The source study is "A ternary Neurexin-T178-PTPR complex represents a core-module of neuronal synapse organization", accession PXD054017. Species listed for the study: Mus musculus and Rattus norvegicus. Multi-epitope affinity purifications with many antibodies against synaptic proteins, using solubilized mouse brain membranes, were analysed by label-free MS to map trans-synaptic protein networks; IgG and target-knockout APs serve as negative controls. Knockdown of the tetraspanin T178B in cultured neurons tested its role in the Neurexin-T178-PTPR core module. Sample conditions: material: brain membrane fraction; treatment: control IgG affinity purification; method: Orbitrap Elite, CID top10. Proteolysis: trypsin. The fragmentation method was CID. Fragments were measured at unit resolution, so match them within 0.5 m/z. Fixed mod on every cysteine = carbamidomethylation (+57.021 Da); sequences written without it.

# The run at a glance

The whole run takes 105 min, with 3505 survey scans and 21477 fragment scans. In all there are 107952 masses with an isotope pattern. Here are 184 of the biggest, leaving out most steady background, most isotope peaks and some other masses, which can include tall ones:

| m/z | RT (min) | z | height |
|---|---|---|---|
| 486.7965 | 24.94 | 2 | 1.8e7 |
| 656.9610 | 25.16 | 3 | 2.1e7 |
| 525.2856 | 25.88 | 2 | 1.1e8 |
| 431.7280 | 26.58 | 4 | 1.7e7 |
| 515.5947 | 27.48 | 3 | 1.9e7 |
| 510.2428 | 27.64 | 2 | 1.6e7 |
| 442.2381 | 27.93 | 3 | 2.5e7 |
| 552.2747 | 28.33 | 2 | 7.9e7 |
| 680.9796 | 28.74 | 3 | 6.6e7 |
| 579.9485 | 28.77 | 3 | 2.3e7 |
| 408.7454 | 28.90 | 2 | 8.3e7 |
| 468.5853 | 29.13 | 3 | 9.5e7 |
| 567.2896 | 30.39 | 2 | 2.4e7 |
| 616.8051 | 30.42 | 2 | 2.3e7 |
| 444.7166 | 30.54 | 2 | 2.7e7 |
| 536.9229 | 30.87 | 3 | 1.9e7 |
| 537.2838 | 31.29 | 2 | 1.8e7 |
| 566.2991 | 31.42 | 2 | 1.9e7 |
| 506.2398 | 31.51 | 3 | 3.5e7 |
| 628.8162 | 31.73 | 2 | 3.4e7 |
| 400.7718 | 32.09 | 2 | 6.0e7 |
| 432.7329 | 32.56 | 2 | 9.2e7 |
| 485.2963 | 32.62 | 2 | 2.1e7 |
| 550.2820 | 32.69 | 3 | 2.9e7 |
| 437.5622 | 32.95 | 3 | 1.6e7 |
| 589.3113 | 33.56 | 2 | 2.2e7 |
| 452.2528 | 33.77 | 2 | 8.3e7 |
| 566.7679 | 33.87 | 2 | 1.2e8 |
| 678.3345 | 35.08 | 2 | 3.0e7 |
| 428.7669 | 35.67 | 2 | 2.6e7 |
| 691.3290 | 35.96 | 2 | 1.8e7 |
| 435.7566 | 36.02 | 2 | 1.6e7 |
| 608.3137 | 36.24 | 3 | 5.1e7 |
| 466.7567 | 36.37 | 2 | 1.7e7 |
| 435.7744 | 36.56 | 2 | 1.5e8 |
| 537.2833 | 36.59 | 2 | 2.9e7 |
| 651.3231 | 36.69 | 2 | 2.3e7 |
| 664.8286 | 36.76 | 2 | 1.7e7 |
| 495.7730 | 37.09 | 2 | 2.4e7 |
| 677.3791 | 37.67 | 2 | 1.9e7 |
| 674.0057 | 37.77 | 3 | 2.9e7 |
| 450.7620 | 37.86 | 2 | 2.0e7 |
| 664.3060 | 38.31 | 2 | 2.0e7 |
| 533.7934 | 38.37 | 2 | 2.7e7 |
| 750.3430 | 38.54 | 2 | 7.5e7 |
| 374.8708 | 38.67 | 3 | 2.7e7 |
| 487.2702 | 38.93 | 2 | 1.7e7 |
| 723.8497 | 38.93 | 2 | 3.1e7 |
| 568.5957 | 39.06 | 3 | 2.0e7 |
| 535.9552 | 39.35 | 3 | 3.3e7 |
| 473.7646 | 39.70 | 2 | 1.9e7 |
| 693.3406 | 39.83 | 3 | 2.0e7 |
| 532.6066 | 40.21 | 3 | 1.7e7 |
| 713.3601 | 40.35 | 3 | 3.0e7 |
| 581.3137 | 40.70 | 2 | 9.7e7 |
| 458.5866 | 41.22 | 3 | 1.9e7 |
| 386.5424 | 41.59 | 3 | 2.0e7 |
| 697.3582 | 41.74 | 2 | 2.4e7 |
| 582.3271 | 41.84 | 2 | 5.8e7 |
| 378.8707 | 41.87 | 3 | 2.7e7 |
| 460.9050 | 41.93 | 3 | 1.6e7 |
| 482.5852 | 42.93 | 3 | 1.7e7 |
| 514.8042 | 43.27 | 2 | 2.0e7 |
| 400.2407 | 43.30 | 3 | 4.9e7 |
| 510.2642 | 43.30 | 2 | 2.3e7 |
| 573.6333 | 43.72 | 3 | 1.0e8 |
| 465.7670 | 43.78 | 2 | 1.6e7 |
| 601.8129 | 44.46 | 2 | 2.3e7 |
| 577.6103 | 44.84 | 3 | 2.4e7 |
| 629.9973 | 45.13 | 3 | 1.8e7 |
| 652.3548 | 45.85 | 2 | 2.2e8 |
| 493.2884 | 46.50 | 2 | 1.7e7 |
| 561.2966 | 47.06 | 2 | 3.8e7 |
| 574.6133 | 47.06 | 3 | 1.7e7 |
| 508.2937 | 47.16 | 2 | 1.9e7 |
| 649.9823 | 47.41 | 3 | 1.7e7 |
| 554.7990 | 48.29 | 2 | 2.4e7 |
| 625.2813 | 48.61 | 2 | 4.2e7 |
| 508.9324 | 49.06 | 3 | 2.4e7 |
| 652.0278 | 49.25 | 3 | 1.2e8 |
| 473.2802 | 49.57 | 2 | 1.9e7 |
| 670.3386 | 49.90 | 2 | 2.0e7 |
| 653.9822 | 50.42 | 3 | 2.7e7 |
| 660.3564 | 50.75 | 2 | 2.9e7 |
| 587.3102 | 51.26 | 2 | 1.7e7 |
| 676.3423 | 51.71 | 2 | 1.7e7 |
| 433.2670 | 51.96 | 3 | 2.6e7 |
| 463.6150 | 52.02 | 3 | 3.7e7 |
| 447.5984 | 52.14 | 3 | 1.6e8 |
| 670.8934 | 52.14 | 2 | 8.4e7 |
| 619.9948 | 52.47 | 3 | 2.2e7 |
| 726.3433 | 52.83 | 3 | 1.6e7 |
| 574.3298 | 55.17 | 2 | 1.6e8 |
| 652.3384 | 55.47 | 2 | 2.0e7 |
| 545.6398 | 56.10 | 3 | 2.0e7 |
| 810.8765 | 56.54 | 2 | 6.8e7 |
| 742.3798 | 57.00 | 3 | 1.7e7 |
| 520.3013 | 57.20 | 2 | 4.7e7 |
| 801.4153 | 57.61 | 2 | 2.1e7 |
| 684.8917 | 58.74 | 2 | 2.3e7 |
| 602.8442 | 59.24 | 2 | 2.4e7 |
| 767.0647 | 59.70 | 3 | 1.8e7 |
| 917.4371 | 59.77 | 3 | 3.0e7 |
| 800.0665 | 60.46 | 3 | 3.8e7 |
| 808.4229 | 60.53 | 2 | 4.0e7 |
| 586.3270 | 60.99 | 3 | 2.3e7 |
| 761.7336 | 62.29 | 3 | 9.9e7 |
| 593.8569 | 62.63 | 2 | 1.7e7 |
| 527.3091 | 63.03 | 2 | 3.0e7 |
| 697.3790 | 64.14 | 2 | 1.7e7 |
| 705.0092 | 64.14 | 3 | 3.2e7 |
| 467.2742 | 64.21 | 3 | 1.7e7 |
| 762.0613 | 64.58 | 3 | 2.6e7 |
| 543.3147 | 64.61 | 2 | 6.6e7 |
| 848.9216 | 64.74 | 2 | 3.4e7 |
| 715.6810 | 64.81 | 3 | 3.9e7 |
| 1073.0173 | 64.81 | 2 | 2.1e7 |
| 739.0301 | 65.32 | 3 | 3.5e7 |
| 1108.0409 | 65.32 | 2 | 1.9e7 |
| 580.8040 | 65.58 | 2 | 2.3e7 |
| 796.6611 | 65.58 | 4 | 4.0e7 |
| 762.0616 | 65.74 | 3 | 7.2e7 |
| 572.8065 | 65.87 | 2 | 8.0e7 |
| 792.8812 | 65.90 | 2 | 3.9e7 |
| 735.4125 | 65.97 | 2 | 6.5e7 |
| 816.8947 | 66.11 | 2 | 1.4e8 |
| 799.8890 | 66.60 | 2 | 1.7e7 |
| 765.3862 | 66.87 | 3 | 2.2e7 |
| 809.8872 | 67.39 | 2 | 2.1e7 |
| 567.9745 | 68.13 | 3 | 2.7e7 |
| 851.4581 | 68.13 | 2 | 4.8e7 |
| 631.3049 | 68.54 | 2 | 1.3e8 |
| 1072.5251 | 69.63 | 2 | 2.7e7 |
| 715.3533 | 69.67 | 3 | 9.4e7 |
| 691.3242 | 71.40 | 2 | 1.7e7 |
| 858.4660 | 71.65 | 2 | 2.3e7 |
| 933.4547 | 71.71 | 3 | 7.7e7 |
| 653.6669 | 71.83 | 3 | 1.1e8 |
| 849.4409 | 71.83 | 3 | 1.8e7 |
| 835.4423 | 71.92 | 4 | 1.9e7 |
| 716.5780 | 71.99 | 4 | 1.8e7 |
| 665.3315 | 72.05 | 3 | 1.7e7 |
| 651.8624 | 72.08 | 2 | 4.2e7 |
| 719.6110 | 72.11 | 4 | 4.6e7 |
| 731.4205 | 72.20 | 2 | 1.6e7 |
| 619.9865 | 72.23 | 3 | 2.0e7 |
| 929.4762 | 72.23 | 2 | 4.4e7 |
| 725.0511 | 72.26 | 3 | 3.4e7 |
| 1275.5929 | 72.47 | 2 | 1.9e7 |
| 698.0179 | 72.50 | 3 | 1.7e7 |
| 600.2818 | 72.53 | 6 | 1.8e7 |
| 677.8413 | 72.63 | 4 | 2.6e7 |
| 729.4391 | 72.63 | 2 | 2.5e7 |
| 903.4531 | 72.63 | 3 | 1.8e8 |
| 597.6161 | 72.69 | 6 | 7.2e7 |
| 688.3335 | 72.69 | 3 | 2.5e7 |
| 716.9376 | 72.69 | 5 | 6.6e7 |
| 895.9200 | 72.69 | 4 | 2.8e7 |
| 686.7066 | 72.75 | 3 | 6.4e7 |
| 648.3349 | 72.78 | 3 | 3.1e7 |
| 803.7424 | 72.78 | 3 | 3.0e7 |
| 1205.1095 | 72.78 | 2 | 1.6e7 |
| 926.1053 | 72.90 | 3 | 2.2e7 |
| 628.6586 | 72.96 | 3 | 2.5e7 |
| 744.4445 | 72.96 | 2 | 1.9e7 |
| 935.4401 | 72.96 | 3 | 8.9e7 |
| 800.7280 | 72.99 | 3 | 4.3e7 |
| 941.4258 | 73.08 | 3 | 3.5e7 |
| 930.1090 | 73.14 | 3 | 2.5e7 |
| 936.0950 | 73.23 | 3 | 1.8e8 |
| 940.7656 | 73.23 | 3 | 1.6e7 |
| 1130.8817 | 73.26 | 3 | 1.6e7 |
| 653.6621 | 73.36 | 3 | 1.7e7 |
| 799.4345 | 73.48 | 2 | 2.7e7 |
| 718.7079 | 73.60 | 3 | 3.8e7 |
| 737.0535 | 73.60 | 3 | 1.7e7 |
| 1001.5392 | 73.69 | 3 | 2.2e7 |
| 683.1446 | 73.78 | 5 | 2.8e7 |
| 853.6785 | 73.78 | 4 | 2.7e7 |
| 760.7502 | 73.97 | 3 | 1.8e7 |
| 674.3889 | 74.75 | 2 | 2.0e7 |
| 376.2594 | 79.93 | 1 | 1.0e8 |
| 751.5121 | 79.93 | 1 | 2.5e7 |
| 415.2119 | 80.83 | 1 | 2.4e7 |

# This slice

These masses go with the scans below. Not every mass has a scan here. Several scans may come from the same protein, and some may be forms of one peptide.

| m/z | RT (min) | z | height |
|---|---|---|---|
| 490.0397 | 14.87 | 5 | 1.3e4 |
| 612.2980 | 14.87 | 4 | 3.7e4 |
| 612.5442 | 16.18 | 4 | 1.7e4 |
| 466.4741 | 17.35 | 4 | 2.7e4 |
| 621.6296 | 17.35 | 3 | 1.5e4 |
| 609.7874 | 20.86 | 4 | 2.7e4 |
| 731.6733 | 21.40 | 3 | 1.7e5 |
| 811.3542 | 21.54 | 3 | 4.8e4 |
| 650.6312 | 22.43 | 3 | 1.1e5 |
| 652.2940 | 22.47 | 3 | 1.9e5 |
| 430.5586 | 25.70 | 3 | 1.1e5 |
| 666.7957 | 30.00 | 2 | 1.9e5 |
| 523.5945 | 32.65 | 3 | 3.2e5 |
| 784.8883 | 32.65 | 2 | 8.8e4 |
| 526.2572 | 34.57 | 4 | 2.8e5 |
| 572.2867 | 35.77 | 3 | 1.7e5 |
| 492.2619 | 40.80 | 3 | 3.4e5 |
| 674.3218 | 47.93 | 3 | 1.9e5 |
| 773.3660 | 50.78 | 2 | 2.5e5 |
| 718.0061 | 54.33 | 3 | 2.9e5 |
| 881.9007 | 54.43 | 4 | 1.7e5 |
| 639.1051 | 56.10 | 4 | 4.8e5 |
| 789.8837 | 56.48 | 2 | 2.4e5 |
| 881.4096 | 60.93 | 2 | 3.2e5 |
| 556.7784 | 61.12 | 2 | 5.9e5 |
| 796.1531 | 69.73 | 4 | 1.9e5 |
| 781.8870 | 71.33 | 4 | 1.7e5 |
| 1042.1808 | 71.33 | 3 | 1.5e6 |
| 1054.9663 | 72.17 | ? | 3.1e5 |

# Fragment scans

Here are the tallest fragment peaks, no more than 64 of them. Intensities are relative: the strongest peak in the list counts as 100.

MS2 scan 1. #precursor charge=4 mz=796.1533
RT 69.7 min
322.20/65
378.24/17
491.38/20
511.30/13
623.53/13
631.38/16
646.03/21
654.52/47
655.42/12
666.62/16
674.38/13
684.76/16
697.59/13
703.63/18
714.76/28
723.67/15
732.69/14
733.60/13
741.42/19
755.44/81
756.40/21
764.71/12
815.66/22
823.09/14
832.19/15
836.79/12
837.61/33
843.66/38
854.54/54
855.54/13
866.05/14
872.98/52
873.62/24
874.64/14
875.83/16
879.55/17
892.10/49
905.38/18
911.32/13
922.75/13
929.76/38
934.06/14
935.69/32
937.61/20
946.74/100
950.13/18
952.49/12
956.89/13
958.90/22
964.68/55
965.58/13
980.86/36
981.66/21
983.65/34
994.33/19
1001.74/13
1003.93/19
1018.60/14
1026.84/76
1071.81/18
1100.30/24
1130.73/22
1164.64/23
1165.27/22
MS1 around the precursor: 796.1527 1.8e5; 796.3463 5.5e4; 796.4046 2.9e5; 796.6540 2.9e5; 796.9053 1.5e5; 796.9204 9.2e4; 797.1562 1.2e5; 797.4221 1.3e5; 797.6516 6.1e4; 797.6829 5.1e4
Ranking: {"GEPVSVKPLHSSILGQDFCFEVTYLSGSK": "high"}
From: RAS protein activator like 2 (Rasal2, E9PW37, Mus musculus)
Peak assignments: [(378.24, "y4"), (491.38, "y5"), (654.52, "y6"), (755.44, "y7"), (854.54, "y8"), (983.65, "y9"), (1130.73, "y10"), (646.03, "y11++"), (697.59, "b7"), (666.62, "b13++"), (815.66, "b16++"), (872.98, "b17++"), (946.74, "b18++"), (1026.84, "b19++"), (1100.30, "b20++"), (1164.64, "b21++"), (843.66, "b23+++"), (935.69, "b25+++"), (964.68, "b26+++"), (937.61, "b18-H2O++"), (655.42, "y6 M+1"), (756.40, "y7 M+1"), (855.54, "y8 M+1")]

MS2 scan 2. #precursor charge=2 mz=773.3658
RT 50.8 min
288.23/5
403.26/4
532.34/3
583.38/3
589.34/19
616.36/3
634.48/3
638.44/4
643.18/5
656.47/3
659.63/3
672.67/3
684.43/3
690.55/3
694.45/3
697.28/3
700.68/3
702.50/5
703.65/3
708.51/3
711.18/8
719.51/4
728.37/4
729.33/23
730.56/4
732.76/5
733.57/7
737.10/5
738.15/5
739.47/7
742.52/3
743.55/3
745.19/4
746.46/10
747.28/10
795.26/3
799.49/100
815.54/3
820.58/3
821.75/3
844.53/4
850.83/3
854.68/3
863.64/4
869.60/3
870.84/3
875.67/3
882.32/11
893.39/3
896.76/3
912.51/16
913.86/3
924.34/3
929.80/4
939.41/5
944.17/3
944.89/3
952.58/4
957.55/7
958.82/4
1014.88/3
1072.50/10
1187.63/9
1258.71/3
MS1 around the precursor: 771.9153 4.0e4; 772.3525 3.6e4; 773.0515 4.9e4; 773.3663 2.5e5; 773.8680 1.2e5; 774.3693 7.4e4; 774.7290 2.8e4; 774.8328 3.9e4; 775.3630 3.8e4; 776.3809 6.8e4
Ranking: {"GTAEDCLPIGEDLR": "high"}
From: Centrosomal protein of 68 kDa (Cep68, Q8C0D9, Mus musculus)
Peak assignments: [(288.23, "y2"), (403.26, "y3"), (532.34, "y4"), (589.34, "y5"), (702.50, "y6"), (799.49, "y7"), (912.51, "y8"), (1072.50, "y9"), (1187.63, "y10"), (747.28, "b7"), (844.53, "b8"), (957.55, "b9"), (1258.71, "b12"), (684.43, "y6-H2O"), (616.36, "b6-H2O"), (729.33, "b7-H2O"), (939.41, "b9-H2O"), (703.65, "y6 M+1")]

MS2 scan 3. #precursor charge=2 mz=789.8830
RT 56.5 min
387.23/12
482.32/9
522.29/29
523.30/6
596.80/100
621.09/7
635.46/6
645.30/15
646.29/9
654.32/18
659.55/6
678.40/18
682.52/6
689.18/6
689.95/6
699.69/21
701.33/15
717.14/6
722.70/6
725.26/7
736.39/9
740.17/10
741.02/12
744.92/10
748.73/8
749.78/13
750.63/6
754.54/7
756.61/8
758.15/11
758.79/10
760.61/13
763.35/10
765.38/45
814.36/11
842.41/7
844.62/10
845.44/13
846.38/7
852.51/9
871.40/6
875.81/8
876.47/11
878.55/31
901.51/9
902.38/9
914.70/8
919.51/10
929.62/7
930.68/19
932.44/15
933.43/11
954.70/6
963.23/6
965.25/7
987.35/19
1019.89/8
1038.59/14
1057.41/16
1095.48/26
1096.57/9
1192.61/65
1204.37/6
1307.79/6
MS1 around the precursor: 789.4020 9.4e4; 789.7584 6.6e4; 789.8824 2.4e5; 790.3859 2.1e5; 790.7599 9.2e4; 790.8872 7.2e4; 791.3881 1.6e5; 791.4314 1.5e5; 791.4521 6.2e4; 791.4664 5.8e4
Ranking: {"AEADPGCISGVFLSR": "high"}
From: Centrosomal protein of 68 kDa (Cep68, Q8C0D9, Mus musculus)
Peak assignments: [(522.29, "y4"), (678.40, "y6"), (765.38, "y7"), (878.55, "y8"), (1038.59, "y9"), (1095.48, "y10"), (1192.61, "y11"), (596.80, "y11++"), (1307.79, "y12"), (654.32, "y12++"), (689.95, "y13++"), (754.54, "y14++"), (387.23, "b4"), (701.33, "b7"), (814.36, "b8"), (901.51, "b9"), (1057.41, "b11"), (1096.57, "y10 M+1")]

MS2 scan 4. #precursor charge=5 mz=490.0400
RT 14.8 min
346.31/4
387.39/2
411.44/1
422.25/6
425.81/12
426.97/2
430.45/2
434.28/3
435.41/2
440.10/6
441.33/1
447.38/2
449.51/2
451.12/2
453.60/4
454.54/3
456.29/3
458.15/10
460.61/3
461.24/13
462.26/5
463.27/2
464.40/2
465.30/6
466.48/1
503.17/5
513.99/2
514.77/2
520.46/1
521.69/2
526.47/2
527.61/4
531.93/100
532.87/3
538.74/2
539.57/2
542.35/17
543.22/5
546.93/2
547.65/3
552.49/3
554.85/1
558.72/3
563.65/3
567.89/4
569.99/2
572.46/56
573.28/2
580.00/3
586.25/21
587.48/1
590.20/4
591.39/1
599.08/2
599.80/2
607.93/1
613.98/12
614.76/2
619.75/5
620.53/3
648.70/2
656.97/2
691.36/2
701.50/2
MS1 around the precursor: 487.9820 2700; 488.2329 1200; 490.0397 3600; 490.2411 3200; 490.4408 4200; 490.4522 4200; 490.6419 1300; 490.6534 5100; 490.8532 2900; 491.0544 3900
Ranking: {"LKDSNSKPPSNKQDTDTEDAQK": "fairly high"}
From: Neurabin-1 (Ppp1r9a, H3BJD6, Mus musculus)
Peak assignments: [(461.24, "y4"), (590.20, "y5"), (691.36, "y6"), (586.25, "b16+++"), (462.26, "y4 M+1"), (591.39, "y5 M+1")]

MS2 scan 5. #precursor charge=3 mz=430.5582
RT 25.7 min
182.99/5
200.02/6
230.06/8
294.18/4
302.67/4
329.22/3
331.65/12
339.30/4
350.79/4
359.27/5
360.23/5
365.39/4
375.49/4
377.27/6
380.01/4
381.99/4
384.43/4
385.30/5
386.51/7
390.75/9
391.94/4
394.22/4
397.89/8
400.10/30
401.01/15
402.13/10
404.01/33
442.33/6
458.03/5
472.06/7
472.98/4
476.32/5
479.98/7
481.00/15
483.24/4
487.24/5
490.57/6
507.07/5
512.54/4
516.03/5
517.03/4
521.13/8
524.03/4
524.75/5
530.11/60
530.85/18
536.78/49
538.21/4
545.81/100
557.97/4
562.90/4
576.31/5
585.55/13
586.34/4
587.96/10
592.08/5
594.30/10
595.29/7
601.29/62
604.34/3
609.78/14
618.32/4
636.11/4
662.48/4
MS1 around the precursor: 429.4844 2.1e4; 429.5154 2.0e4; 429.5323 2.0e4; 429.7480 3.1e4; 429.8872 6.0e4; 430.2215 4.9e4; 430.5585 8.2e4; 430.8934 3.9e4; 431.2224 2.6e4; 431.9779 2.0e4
Ranking: {"AQEELDKVTEK": "high"}
From: Brain-enriched guanylate kinase-associated protein (Begain, Q68EF6, Mus musculus)
Peak assignments: [(377.27, "y3"), (476.32, "y4"), (604.34, "y5"), (545.81, "y9++"), (609.78, "y10++"), (200.02, "b2"), (329.22, "b3")]

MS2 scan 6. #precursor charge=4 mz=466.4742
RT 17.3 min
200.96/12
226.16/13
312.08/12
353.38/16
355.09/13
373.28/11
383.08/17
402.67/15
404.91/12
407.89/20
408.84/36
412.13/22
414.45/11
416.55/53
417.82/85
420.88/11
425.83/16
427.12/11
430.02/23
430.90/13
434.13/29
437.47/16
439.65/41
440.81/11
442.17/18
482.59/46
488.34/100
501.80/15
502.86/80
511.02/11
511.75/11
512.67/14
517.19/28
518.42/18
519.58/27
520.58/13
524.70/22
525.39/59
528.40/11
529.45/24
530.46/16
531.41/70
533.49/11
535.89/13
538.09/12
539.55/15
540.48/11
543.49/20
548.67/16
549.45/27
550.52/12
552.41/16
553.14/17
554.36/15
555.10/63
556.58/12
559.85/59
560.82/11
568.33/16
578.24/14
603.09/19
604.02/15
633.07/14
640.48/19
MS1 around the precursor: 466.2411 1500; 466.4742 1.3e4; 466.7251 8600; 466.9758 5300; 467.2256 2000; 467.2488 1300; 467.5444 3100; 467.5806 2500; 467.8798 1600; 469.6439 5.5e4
Ranking: {"EAAEKESNAVEGDKETR": "high"}
From: Voltage-dependent N-type calcium channel subunit alpha-1B (Cacna1b, O55017, Mus musculus)
Peak assignments: [(417.82, "y7++"), (502.86, "y9++"), (559.85, "y10++"), (488.34, "y13+++"), (531.41, "y14+++"), (555.10, "y15+++")]

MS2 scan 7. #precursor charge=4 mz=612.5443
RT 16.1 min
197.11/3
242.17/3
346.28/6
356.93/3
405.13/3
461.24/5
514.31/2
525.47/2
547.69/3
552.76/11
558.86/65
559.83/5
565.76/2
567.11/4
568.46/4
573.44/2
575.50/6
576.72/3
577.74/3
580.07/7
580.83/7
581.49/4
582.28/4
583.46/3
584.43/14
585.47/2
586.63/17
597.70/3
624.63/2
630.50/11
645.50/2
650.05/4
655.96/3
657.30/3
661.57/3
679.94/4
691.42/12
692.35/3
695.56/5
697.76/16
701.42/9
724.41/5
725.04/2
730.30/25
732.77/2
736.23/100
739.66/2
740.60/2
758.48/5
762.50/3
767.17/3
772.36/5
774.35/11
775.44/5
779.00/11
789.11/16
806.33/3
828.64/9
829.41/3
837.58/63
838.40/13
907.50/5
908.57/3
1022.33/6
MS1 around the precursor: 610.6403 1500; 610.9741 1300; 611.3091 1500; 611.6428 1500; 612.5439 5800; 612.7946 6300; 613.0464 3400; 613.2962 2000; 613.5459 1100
Compared with scan 4, this peptide measures about 0.98 Da heavier. Shared peaks include scan 4's b16+++, y4 and y6.
Ranking: {"LKDSN(deam)SKPPSNKQDTDTEDAQK": "low", "LKDSNSKPPSN(deam)KQDTDTEDAQK": "very low", "LKDSNSKPPSNKQ(deam)DTDTEDAQK": "very low"}
The peaks do not settle the modification site.
From: Neurabin-1 (Ppp1r9a, H3BJD6, Mus musculus)
Peak assignments (first sequence): [(461.24, "y4"), (691.42, "y6"), (806.33, "y7"), (907.50, "y8"), (1022.33, "y9"), (789.11, "y14++"), (837.58, "y15++"), (558.86, "y15+++"), (630.50, "y17+++"), (697.76, "y19+++"), (736.23, "y20+++"), (779.00, "y21+++"), (242.17, "b2"), (774.35, "b7"), (586.63, "b16+++"), (701.42, "b19+++"), (828.64, "y15-H2O++"), (552.76, "y15-H2O+++"), (692.35, "y6 M+1"), (775.44, "b7 M+1"), (908.57, "y8 M+1")]

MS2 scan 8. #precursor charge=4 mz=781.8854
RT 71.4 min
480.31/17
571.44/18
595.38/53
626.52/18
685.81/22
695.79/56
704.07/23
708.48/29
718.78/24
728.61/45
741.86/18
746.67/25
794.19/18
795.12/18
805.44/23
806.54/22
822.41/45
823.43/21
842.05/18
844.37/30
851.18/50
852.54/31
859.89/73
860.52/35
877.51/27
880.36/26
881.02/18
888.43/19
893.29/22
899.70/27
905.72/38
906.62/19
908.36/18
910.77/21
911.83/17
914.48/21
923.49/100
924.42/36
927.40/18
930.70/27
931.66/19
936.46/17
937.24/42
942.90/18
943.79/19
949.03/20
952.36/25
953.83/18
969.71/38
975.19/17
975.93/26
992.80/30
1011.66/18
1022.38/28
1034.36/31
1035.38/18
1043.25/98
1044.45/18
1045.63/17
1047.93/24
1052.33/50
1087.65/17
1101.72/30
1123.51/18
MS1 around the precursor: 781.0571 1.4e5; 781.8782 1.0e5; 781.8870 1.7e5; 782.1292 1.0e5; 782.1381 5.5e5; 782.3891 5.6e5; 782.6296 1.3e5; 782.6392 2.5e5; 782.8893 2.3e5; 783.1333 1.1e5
Ranking: {"AESADYSVTGHYPLNLPSVTVTNLDTFGR": "high"}
From: Neurabin-1 (Ppp1r9a, H3BJD6, Mus musculus)
Peak assignments: [(480.31, "y4"), (595.38, "y5"), (708.48, "y6"), (822.41, "y7"), (923.49, "y8"), (1123.51, "y10"), (704.07, "y13++"), (859.89, "b16++"), (908.36, "b17++"), (1052.33, "b20++"), (1101.72, "b21++"), (805.44, "y7-NH3 or b8-H2O")]

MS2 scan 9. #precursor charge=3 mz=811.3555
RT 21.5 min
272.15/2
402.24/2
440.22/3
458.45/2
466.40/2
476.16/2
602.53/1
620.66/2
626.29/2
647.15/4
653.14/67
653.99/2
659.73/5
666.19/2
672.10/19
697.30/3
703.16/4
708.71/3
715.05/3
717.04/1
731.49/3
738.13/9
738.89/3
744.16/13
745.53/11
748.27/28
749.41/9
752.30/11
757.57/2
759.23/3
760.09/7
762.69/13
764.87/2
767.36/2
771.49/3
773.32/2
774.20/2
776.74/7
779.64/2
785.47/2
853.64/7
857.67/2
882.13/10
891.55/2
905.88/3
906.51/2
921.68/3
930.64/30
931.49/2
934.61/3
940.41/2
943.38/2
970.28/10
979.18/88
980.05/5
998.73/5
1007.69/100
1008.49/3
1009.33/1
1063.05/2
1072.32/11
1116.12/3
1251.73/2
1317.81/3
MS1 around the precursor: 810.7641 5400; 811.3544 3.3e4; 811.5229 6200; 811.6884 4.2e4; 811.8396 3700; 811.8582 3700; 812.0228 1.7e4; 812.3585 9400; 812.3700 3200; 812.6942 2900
Ranking: {"DSSEGPPGSEGDGGGQSKPSSGGGVDK": "high"}
From: SNF-related serine/threonine-protein kinase (Snrk, Q8VDU5, Mus musculus)
Peak assignments: [(1317.81, "y15"), (745.53, "y17++"), (853.64, "y19++"), (882.13, "y20++"), (930.64, "y21++"), (979.18, "y22++"), (653.14, "y22+++"), (1007.69, "y23++"), (672.10, "y23+++"), (1072.32, "y24++"), (744.16, "y25+++"), (476.16, "b5"), (1063.05, "y24-H2O++"), (738.13, "y25-H2O+++")]

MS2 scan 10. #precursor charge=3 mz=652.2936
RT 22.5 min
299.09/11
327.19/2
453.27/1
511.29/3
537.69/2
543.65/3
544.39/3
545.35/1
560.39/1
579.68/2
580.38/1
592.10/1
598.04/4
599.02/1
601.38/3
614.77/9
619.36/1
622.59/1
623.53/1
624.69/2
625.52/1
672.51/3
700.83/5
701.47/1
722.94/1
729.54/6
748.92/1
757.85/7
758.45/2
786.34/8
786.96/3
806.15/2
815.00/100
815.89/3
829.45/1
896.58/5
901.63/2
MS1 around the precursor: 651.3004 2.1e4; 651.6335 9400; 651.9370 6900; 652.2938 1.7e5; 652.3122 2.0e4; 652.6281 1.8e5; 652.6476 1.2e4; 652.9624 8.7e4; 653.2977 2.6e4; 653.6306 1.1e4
Ranking: {"YYGGGGGGGAAGGGSPGDKAEGR": "high"}
From: Brain-enriched guanylate kinase-associated protein (Begain, Q68EF6, Mus musculus)
Peak assignments: [(544.39, "y12++"), (672.51, "y16++"), (700.83, "y17++"), (729.54, "y18++"), (757.85, "y19++"), (786.34, "y20++"), (815.00, "y21++"), (896.58, "y22++"), (598.04, "y22+++"), (327.19, "b2"), (511.29, "b14-H2O++"), (299.09, "a2")]

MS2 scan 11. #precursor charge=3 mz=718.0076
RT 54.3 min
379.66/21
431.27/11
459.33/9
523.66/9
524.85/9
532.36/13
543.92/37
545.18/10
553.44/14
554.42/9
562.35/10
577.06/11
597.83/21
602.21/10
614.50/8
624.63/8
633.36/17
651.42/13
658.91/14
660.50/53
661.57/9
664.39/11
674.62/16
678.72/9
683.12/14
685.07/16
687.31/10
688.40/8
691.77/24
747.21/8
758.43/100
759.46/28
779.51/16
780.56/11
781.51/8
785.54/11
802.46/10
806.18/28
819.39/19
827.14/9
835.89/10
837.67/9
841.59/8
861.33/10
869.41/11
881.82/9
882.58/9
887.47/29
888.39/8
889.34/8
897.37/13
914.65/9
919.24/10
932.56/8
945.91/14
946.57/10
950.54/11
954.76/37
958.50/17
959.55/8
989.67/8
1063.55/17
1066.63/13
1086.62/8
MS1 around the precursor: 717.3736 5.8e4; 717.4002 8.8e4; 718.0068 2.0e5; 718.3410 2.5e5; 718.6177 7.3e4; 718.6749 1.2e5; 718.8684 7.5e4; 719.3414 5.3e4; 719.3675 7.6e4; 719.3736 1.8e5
Ranking: {"STGSMSVASAALMAEPVQN(deam)GSR": "medium", "STGSMSVASAALMAEPVQ(deam)NGSR": "very low"}
The peaks do not settle the modification site.
From: RAS protein activator like 2 (Rasal2, E9PW37, Mus musculus)
Peak assignments (first sequence): [(562.35, "y5"), (758.43, "y7"), (887.47, "y8"), (958.50, "y9"), (950.54, "b11"), (1063.55, "b12"), (532.36, "b12++"), (597.83, "b13++"), (633.36, "b14++"), (989.67, "b21++"), (869.41, "y8-H2O"), (932.56, "b11-H2O"), (624.63, "b14-H2O++"), (759.46, "y7 M+1"), (888.39, "y8 M+1"), (959.55, "y9 M+1")]

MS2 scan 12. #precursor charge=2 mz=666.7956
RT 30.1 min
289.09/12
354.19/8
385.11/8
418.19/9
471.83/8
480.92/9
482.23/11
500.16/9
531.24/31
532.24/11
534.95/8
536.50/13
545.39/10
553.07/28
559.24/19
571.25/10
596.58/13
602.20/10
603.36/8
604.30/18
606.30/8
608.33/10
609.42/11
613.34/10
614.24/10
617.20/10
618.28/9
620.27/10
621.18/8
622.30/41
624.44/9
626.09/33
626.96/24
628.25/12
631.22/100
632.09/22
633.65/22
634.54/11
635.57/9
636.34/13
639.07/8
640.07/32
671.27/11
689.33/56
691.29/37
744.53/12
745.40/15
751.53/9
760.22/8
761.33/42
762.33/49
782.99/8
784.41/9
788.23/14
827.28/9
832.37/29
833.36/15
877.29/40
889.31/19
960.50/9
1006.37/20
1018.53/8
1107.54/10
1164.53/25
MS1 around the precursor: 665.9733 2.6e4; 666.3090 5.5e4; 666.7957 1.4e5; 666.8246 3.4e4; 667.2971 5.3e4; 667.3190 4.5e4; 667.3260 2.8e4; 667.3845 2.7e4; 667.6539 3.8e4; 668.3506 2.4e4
Ranking: {"APGTEDASWENR": "high"}
From: Centrosomal protein of 68 kDa (Cep68, Q8C0D9, Mus musculus)
Peak assignments: [(289.09, "y2"), (418.19, "y3"), (604.30, "y4"), (691.29, "y5"), (762.33, "y6"), (877.29, "y7"), (1006.37, "y8"), (1107.54, "y9"), (1164.53, "y10"), (631.22, "y11++"), (571.25, "b6"), (622.30, "y11-H2O++"), (614.24, "a7")]

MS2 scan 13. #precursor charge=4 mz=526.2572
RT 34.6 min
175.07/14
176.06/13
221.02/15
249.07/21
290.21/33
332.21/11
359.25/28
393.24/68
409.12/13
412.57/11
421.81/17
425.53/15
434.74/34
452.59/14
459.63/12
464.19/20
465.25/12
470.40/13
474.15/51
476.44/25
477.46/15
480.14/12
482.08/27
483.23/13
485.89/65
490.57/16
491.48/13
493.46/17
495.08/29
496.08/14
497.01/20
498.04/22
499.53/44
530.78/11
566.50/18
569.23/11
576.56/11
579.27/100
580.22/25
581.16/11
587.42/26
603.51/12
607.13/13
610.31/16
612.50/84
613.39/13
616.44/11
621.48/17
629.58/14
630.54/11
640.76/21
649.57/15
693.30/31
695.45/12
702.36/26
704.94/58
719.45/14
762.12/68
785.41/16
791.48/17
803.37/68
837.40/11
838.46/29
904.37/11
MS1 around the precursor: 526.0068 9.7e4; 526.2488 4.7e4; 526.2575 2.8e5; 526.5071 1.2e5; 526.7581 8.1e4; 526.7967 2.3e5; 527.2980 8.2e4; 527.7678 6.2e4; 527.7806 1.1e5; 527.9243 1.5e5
Ranking: {"KHPSGTSFQGPVGQNPCFR as its M+1 isotope": "high"}
From: Centrosomal protein of 68 kDa (Cep68, Q8C0D9, Mus musculus)
Peak assignments: [(175.07, "y1"), (482.08, "y3"), (579.27, "y4"), (290.21, "y4++"), (693.30, "y5"), (566.50, "y10++"), (485.89, "b9++"), (612.50, "b12++"), (640.76, "b13++"), (704.94, "b14++"), (762.12, "b15++"), (803.37, "y6-H2O"), (580.22, "y4 M+1")]

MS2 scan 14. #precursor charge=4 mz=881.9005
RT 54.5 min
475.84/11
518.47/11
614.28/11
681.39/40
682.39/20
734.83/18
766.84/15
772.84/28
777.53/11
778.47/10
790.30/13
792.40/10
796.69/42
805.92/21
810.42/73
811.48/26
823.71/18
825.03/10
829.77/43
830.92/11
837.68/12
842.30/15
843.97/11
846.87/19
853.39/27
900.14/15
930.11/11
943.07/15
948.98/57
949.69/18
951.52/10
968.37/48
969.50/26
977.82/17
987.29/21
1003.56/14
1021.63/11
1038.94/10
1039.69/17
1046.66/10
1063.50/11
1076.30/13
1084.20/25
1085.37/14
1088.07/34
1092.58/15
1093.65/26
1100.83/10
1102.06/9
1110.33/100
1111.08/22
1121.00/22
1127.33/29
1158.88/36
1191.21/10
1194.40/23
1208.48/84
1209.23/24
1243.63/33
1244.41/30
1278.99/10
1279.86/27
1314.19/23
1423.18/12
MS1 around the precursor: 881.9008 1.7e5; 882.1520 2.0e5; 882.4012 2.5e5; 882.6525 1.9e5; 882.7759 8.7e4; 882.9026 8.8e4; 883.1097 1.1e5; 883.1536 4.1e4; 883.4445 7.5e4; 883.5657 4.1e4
Ranking: {"VFNTYSNEDYDRRNDDVDPVAASAEYELEK": "fairly high"}
From: Neurabin-1 (Ppp1r9a, H3BJD6, Mus musculus)
Peak assignments: [(681.39, "y5"), (810.42, "y6"), (968.37, "y8"), (1110.33, "y10"), (1158.88, "b19++"), (772.84, "b19+++"), (1208.48, "b20++"), (1243.63, "b21++"), (829.77, "b21+++"), (1278.99, "b22++"), (948.98, "b25+++"), (792.40, "y6-H2O"), (682.39, "y5 M+1"), (811.48, "y6 M+1"), (969.50, "y8 M+1")]

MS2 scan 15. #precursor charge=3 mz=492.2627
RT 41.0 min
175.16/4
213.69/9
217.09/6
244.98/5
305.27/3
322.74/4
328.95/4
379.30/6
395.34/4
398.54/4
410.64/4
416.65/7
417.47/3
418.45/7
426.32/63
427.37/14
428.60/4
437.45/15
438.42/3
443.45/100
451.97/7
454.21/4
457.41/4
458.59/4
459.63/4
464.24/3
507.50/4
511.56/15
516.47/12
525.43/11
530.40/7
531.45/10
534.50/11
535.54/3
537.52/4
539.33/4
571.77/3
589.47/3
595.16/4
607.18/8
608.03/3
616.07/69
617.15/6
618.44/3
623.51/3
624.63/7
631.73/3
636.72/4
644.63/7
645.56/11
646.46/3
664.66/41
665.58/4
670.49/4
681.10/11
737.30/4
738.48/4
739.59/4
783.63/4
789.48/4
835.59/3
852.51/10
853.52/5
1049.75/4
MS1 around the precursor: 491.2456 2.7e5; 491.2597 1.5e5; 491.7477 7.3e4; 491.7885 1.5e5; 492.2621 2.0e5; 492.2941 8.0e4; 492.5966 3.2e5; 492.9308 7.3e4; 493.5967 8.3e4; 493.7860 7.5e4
Ranking: {"FPYSKPDTLPGPR": "high"}
From: Actin-binding LIM protein 2 (Ablim2, Q8BL65, Mus musculus)
Peak assignments: [(175.16, "y1"), (426.32, "y4"), (213.69, "y4++"), (539.33, "y5"), (852.51, "y8"), (534.50, "y10++"), (616.07, "y11++"), (664.66, "y12++"), (443.45, "y12+++"), (244.98, "b2"), (437.45, "y12-H2O+++"), (516.47, "b9-H2O++"), (217.09, "a2"), (525.43, "b9++ or y10-H2O++"), (607.18, "y11-H2O++ or y11-NH3++"), (427.37, "y4 M+1"), (853.52, "y8 M+1")]

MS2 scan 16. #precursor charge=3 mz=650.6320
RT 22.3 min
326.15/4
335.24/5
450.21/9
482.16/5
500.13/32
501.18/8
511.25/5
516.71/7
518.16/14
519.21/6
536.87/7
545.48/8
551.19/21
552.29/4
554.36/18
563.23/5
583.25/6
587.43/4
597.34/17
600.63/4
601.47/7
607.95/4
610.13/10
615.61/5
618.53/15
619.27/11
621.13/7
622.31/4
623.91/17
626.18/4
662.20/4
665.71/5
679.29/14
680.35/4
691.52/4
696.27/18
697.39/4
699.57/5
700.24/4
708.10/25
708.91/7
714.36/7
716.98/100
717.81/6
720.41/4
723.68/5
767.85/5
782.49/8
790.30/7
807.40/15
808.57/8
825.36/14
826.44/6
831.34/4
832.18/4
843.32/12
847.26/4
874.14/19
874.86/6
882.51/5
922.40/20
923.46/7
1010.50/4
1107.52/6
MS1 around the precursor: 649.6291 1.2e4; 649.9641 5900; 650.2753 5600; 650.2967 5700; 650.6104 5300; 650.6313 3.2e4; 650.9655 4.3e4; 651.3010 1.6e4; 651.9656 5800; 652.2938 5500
Ranking: {"EKEMPVEGQDQQTDSTK": "high"}
From: RAS protein activator like 2 (Rasal2, E9PW37, Mus musculus)
Peak assignments: [(335.24, "y3"), (450.21, "y4"), (551.19, "y5"), (679.29, "y6"), (807.40, "y7"), (922.40, "y8"), (1107.52, "y10"), (554.36, "y10++"), (716.98, "y13++"), (782.49, "y14++"), (518.16, "b4"), (714.36, "b6"), (843.32, "b7"), (700.24, "b12++"), (790.30, "y7-NH3"), (500.13, "b4-H2O"), (696.27, "b6-H2O"), (825.36, "b7-H2O"), (519.21, "b4 M+1"), (552.29, "y5 M+1"), (680.35, "y6 M+1"), (826.44, "b7-H2O M+1"), (923.46, "y8 M+1")]

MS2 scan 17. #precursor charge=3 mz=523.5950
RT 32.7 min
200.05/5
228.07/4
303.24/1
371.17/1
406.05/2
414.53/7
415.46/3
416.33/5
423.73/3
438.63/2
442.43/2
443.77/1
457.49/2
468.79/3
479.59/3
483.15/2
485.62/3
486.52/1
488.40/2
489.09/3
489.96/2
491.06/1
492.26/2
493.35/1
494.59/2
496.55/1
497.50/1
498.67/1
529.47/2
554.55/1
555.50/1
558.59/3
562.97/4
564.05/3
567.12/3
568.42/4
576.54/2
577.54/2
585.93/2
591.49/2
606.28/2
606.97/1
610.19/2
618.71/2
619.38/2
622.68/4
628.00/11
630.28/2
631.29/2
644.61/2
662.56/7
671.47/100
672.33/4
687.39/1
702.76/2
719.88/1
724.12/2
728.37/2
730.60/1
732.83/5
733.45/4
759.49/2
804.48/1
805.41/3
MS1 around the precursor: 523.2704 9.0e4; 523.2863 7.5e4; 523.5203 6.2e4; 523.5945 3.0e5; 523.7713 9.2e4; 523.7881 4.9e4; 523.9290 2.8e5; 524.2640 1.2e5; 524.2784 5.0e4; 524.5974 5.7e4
Ranking: {"NLSEEEHNSIIQR": "high"}
From: SNF-related serine/threonine-protein kinase (Snrk, Q8VDU5, Mus musculus)
Peak assignments: [(416.33, "y3"), (628.00, "y10++"), (671.47, "y11++"), (228.07, "b2"), (200.05, "a2")]

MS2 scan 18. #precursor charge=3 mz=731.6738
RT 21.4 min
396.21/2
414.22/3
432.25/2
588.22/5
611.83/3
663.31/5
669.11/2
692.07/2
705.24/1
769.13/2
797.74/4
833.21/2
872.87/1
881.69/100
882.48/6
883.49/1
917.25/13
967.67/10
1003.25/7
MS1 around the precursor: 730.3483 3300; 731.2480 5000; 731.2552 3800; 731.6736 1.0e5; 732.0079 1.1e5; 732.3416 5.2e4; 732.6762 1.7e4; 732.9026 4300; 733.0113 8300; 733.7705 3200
Ranking: {"TSATAPAGGEQDRTESTETGAR": "fairly high"}
From: Voltage-dependent N-type calcium channel subunit alpha-1B (Cacna1b, O55017, Mus musculus)
Peak assignments: [(797.74, "y15++"), (881.69, "y17++"), (588.22, "y17+++"), (917.25, "y18++"), (967.67, "y19++"), (1003.25, "y20++"), (669.11, "y20+++"), (432.25, "b5"), (414.22, "b5-H2O")]

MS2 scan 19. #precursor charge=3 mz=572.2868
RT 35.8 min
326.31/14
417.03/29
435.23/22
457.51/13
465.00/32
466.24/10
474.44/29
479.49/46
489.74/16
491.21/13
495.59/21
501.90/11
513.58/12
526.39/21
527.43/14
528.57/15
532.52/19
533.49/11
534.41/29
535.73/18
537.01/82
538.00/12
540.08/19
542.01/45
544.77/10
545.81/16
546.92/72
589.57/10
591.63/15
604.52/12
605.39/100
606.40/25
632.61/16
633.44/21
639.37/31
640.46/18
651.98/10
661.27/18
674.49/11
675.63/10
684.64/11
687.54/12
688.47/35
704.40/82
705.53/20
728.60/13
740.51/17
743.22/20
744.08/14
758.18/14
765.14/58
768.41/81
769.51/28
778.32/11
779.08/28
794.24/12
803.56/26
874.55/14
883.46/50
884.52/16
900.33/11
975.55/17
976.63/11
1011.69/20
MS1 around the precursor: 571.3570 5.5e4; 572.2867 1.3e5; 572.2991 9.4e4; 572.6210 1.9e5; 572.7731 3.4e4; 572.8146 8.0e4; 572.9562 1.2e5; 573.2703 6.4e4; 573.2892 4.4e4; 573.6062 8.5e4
Ranking: {"(pyro)-QREELEDKVAVCQK": "high"}
From: Leucine zipper putative tumor suppressor 3 (Lzts3, A2AHG0, Mus musculus)
Peak assignments: [(435.23, "y3"), (534.41, "y4"), (605.39, "y5"), (704.40, "y6"), (417.03, "y7++"), (474.44, "y8++"), (639.37, "b5"), (768.41, "b6"), (883.46, "b7"), (591.63, "b10++"), (546.92, "b9-H2O++"), (606.40, "y5 M+1"), (705.53, "y6 M+1"), (769.51, "b6 M+1"), (884.52, "b7 M+1")]

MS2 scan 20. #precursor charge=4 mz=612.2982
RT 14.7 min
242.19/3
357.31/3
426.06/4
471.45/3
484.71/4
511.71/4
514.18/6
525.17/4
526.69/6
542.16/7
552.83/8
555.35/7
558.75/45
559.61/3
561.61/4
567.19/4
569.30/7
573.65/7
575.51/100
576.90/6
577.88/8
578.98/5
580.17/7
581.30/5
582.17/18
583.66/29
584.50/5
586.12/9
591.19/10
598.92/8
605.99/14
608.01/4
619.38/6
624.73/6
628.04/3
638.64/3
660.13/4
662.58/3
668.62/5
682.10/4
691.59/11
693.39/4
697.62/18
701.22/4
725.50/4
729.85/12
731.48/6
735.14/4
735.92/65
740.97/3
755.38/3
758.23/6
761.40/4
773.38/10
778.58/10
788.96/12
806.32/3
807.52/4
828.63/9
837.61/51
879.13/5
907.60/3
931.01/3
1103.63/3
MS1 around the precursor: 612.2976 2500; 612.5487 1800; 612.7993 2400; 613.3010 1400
Ranking: {"LKDSNSKPPSNKQDTDTEDAQK": "high"}
From: Neurabin-1 (Ppp1r9a, H3BJD6, Mus musculus)
Peak assignments: [(691.59, "y6"), (907.60, "y8"), (788.96, "y14++"), (837.61, "y15++"), (735.92, "y20+++"), (778.58, "y21+++"), (357.31, "b3"), (773.38, "b7"), (586.12, "b16+++"), (828.63, "y15-H2O++"), (558.75, "y15+++ or b5")]

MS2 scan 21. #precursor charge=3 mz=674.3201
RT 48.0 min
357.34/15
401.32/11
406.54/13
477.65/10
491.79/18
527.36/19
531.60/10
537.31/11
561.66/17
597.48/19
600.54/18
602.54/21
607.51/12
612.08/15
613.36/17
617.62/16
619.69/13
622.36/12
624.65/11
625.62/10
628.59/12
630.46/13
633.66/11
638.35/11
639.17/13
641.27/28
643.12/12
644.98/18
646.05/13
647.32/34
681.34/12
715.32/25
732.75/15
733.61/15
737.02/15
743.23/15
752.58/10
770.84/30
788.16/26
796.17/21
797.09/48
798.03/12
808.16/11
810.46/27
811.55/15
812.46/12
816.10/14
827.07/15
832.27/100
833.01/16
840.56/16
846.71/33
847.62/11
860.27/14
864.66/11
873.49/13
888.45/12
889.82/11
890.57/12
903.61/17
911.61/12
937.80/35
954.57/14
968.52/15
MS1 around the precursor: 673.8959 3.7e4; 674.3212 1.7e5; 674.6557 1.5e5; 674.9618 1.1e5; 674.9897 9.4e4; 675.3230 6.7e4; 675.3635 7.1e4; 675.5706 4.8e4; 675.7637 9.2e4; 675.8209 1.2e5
Against scan 14, this peptide measures about 1503.63 Da lighter. The peaks in common include scan 14's y5, y6 and y8. Moved by the same mass, divided by the ion's charge: that scan's b21++ to 491.79 (b9++ here), b22++ to 527.36 (b10++ here).
Ranking: {"RNDDVDPVAASAEYELEK": "high"}
From: Neurabin-1 (Ppp1r9a, H3BJD6, Mus musculus)
Peak assignments: [(681.34, "y5"), (810.46, "y6"), (968.52, "y8"), (715.32, "b6"), (911.61, "b8"), (491.79, "b9++"), (527.36, "b10++"), (873.49, "b16++"), (937.80, "b17++"), (811.55, "y6 M+1")]

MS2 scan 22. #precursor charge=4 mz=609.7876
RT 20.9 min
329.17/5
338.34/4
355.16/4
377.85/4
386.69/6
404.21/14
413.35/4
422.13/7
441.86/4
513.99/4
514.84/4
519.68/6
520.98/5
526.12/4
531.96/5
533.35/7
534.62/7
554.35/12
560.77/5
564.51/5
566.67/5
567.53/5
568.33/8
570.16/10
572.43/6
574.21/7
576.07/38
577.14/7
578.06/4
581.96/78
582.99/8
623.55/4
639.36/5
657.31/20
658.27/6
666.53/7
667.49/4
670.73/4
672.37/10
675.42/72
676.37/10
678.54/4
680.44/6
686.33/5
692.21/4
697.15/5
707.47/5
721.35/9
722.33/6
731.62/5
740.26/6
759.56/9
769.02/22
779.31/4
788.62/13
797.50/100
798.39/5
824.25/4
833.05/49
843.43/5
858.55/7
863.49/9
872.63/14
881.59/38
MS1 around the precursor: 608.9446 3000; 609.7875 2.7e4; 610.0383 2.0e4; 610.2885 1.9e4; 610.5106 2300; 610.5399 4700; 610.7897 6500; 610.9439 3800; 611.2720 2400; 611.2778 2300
Compared with scan 18, this peptide measures about 243.12 Da heavier. Recurring here: that scan's y15++ and y17++. Moved by the same mass: scan 18's b5 to 675.42 (b7 here).
Ranking: {"DKTSATAPAGGEQDRTESTETGAR": "fairly high"}
From: Voltage-dependent N-type calcium channel subunit alpha-1B (Cacna1b, O55017, Mus musculus)
Peak assignments: [(404.21, "y4"), (533.35, "y5"), (721.35, "y7"), (554.35, "y10++"), (769.02, "y14++"), (797.50, "y15++"), (833.05, "y16++"), (881.59, "y17++"), (675.42, "b7"), (843.43, "b9"), (788.62, "y15-H2O++"), (657.31, "b7-H2O"), (872.63, "y17-H2O++ or a10"), (676.37, "b7 M+1"), (722.33, "y7 M+1")]

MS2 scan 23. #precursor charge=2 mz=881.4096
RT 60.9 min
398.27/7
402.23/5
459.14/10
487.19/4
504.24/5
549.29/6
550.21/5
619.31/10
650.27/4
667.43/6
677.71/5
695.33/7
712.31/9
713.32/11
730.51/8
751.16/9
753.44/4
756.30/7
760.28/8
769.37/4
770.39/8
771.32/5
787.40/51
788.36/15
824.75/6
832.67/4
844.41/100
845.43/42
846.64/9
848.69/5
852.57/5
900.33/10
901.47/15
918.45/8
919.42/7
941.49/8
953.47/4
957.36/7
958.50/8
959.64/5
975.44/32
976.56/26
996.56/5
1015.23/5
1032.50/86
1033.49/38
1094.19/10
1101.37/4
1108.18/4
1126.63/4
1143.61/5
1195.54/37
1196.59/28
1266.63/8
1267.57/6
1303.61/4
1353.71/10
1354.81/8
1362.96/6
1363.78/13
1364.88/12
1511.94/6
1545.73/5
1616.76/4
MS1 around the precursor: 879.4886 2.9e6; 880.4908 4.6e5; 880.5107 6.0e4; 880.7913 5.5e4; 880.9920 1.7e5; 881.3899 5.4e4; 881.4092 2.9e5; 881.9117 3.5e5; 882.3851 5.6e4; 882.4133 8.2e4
Ranking: {"FNFSAYGMGPACLQAK": "high"}
From: Glycine receptor subunit alpha-1 (Glra1, Q64018, Mus musculus)
Peak assignments: [(459.14, "y4"), (619.31, "y5"), (787.40, "y7"), (844.41, "y8"), (975.44, "y9"), (1032.50, "y10"), (1195.54, "y11"), (1266.63, "y12"), (1353.71, "y13"), (751.16, "y14++"), (918.45, "b8"), (1143.61, "b11"), (1303.61, "b12"), (549.29, "b5-H2O"), (712.31, "b6-H2O"), (713.32, "b6-NH3"), (900.33, "b8-H2O"), (901.47, "b8-NH3"), (957.36, "b9-H2O"), (770.39, "y7-NH3 or b7-NH3"), (958.50, "y9-NH3 or b9-NH3"), (788.36, "y7 M+1"), (845.43, "y8 M+1"), (976.56, "y9 M+1"), (1033.49, "y10 M+1"), (1196.59, "y11 M+1"), (1267.57, "y12 M+1"), (1354.81, "y13 M+1")]

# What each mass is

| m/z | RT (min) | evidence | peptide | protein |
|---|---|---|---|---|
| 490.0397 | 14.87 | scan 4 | LKDSNSKPPSNKQDTDTEDAQK | Ppp1r9a |
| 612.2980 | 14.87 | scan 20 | LKDSNSKPPSNKQDTDTEDAQK | Ppp1r9a |
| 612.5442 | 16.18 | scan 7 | LKDSN(deam)SKPPSNKQDTDTEDAQK (site uncertain) | Ppp1r9a |
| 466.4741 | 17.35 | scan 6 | EAAEKESNAVEGDKETR | Cacna1b |
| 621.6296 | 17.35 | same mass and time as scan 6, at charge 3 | EAAEKESNAVEGDKETR | Cacna1b |
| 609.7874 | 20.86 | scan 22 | DKTSATAPAGGEQDRTESTETGAR | Cacna1b |
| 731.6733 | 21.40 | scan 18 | TSATAPAGGEQDRTESTETGAR | Cacna1b |
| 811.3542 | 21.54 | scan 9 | DSSEGPPGSEGDGGGQSKPSSGGGVDK | Snrk |
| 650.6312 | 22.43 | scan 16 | EKEMPVEGQDQQTDSTK | Rasal2 |
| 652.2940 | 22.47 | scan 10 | YYGGGGGGGAAGGGSPGDKAEGR | Begain |
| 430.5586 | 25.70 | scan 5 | AQEELDKVTEK | Begain |
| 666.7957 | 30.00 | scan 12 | APGTEDASWENR | Cep68 |
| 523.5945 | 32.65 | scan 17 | NLSEEEHNSIIQR | Snrk |
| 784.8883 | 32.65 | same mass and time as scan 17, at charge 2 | NLSEEEHNSIIQR | Snrk |
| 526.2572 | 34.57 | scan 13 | KHPSGTSFQGPVGQNPCFR as its M+1 isotope | Cep68 |
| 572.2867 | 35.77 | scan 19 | (pyro)-QREELEDKVAVCQK | Lzts3 |
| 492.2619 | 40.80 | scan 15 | FPYSKPDTLPGPR | Ablim2 |
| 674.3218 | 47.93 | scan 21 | RNDDVDPVAASAEYELEK | Ppp1r9a |
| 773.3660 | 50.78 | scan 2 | GTAEDCLPIGEDLR | Cep68 |
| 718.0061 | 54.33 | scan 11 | STGSMSVASAALMAEPVQN(deam)GSR (site uncertain) | Rasal2 |
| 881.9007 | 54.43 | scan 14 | VFNTYSNEDYDRRNDDVDPVAASAEYELEK | Ppp1r9a |
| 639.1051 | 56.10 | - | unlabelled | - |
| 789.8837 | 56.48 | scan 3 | AEADPGCISGVFLSR | Cep68 |
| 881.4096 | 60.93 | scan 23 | FNFSAYGMGPACLQAK | Glra1 |
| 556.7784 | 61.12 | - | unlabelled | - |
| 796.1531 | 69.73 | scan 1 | GEPVSVKPLHSSILGQDFCFEVTYLSGSK | Rasal2 |
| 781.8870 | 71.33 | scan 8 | AESADYSVTGHYPLNLPSVTVTNLDTFGR | Ppp1r9a |
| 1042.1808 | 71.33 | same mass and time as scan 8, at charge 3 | AESADYSVTGHYPLNLPSVTVTNLDTFGR | Ppp1r9a |
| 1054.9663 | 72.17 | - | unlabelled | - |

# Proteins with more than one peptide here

- Scans 1, 11 and 16: 3 peptides of RAS protein activator like 2 (Rasal2, E9PW37, Mus musculus). These scans cover residues 108-124, 255-283 and 1043-1064 of its 1286 residues.
- Scans 2, 3, 12 and 13: 4 peptides of Centrosomal protein of 68 kDa (Cep68, Q8C0D9, Mus musculus). These scans cover residues 52-66, 386-397, 403-416 and 519-537 of its 733 residues.
- Scans 4, 7, 8, 14, 20 and 21: 4 peptides of Neurabin-1 (Ppp1r9a, H3BJD6, Mus musculus). These scans cover residues 223-273 and 467-496 of its 1292 residues.
- Scans 5 and 10: 2 peptides of Brain-enriched guanylate kinase-associated protein (Begain, Q68EF6, Mus musculus). These scans cover residues 46-56 and 449-471 of its 600 residues.
- Scans 6, 18 and 22: 3 peptides of Voltage-dependent N-type calcium channel subunit alpha-1B (Cacna1b, O55017, Mus musculus). These scans cover residues 858-881 and 991-1007 of its 2327 residues.
- Scans 9 and 17: 2 peptides of SNF-related serine/threonine-protein kinase (Snrk, Q8VDU5, Mus musculus). These scans cover residues 289-301 and 568-594 of its 748 residues.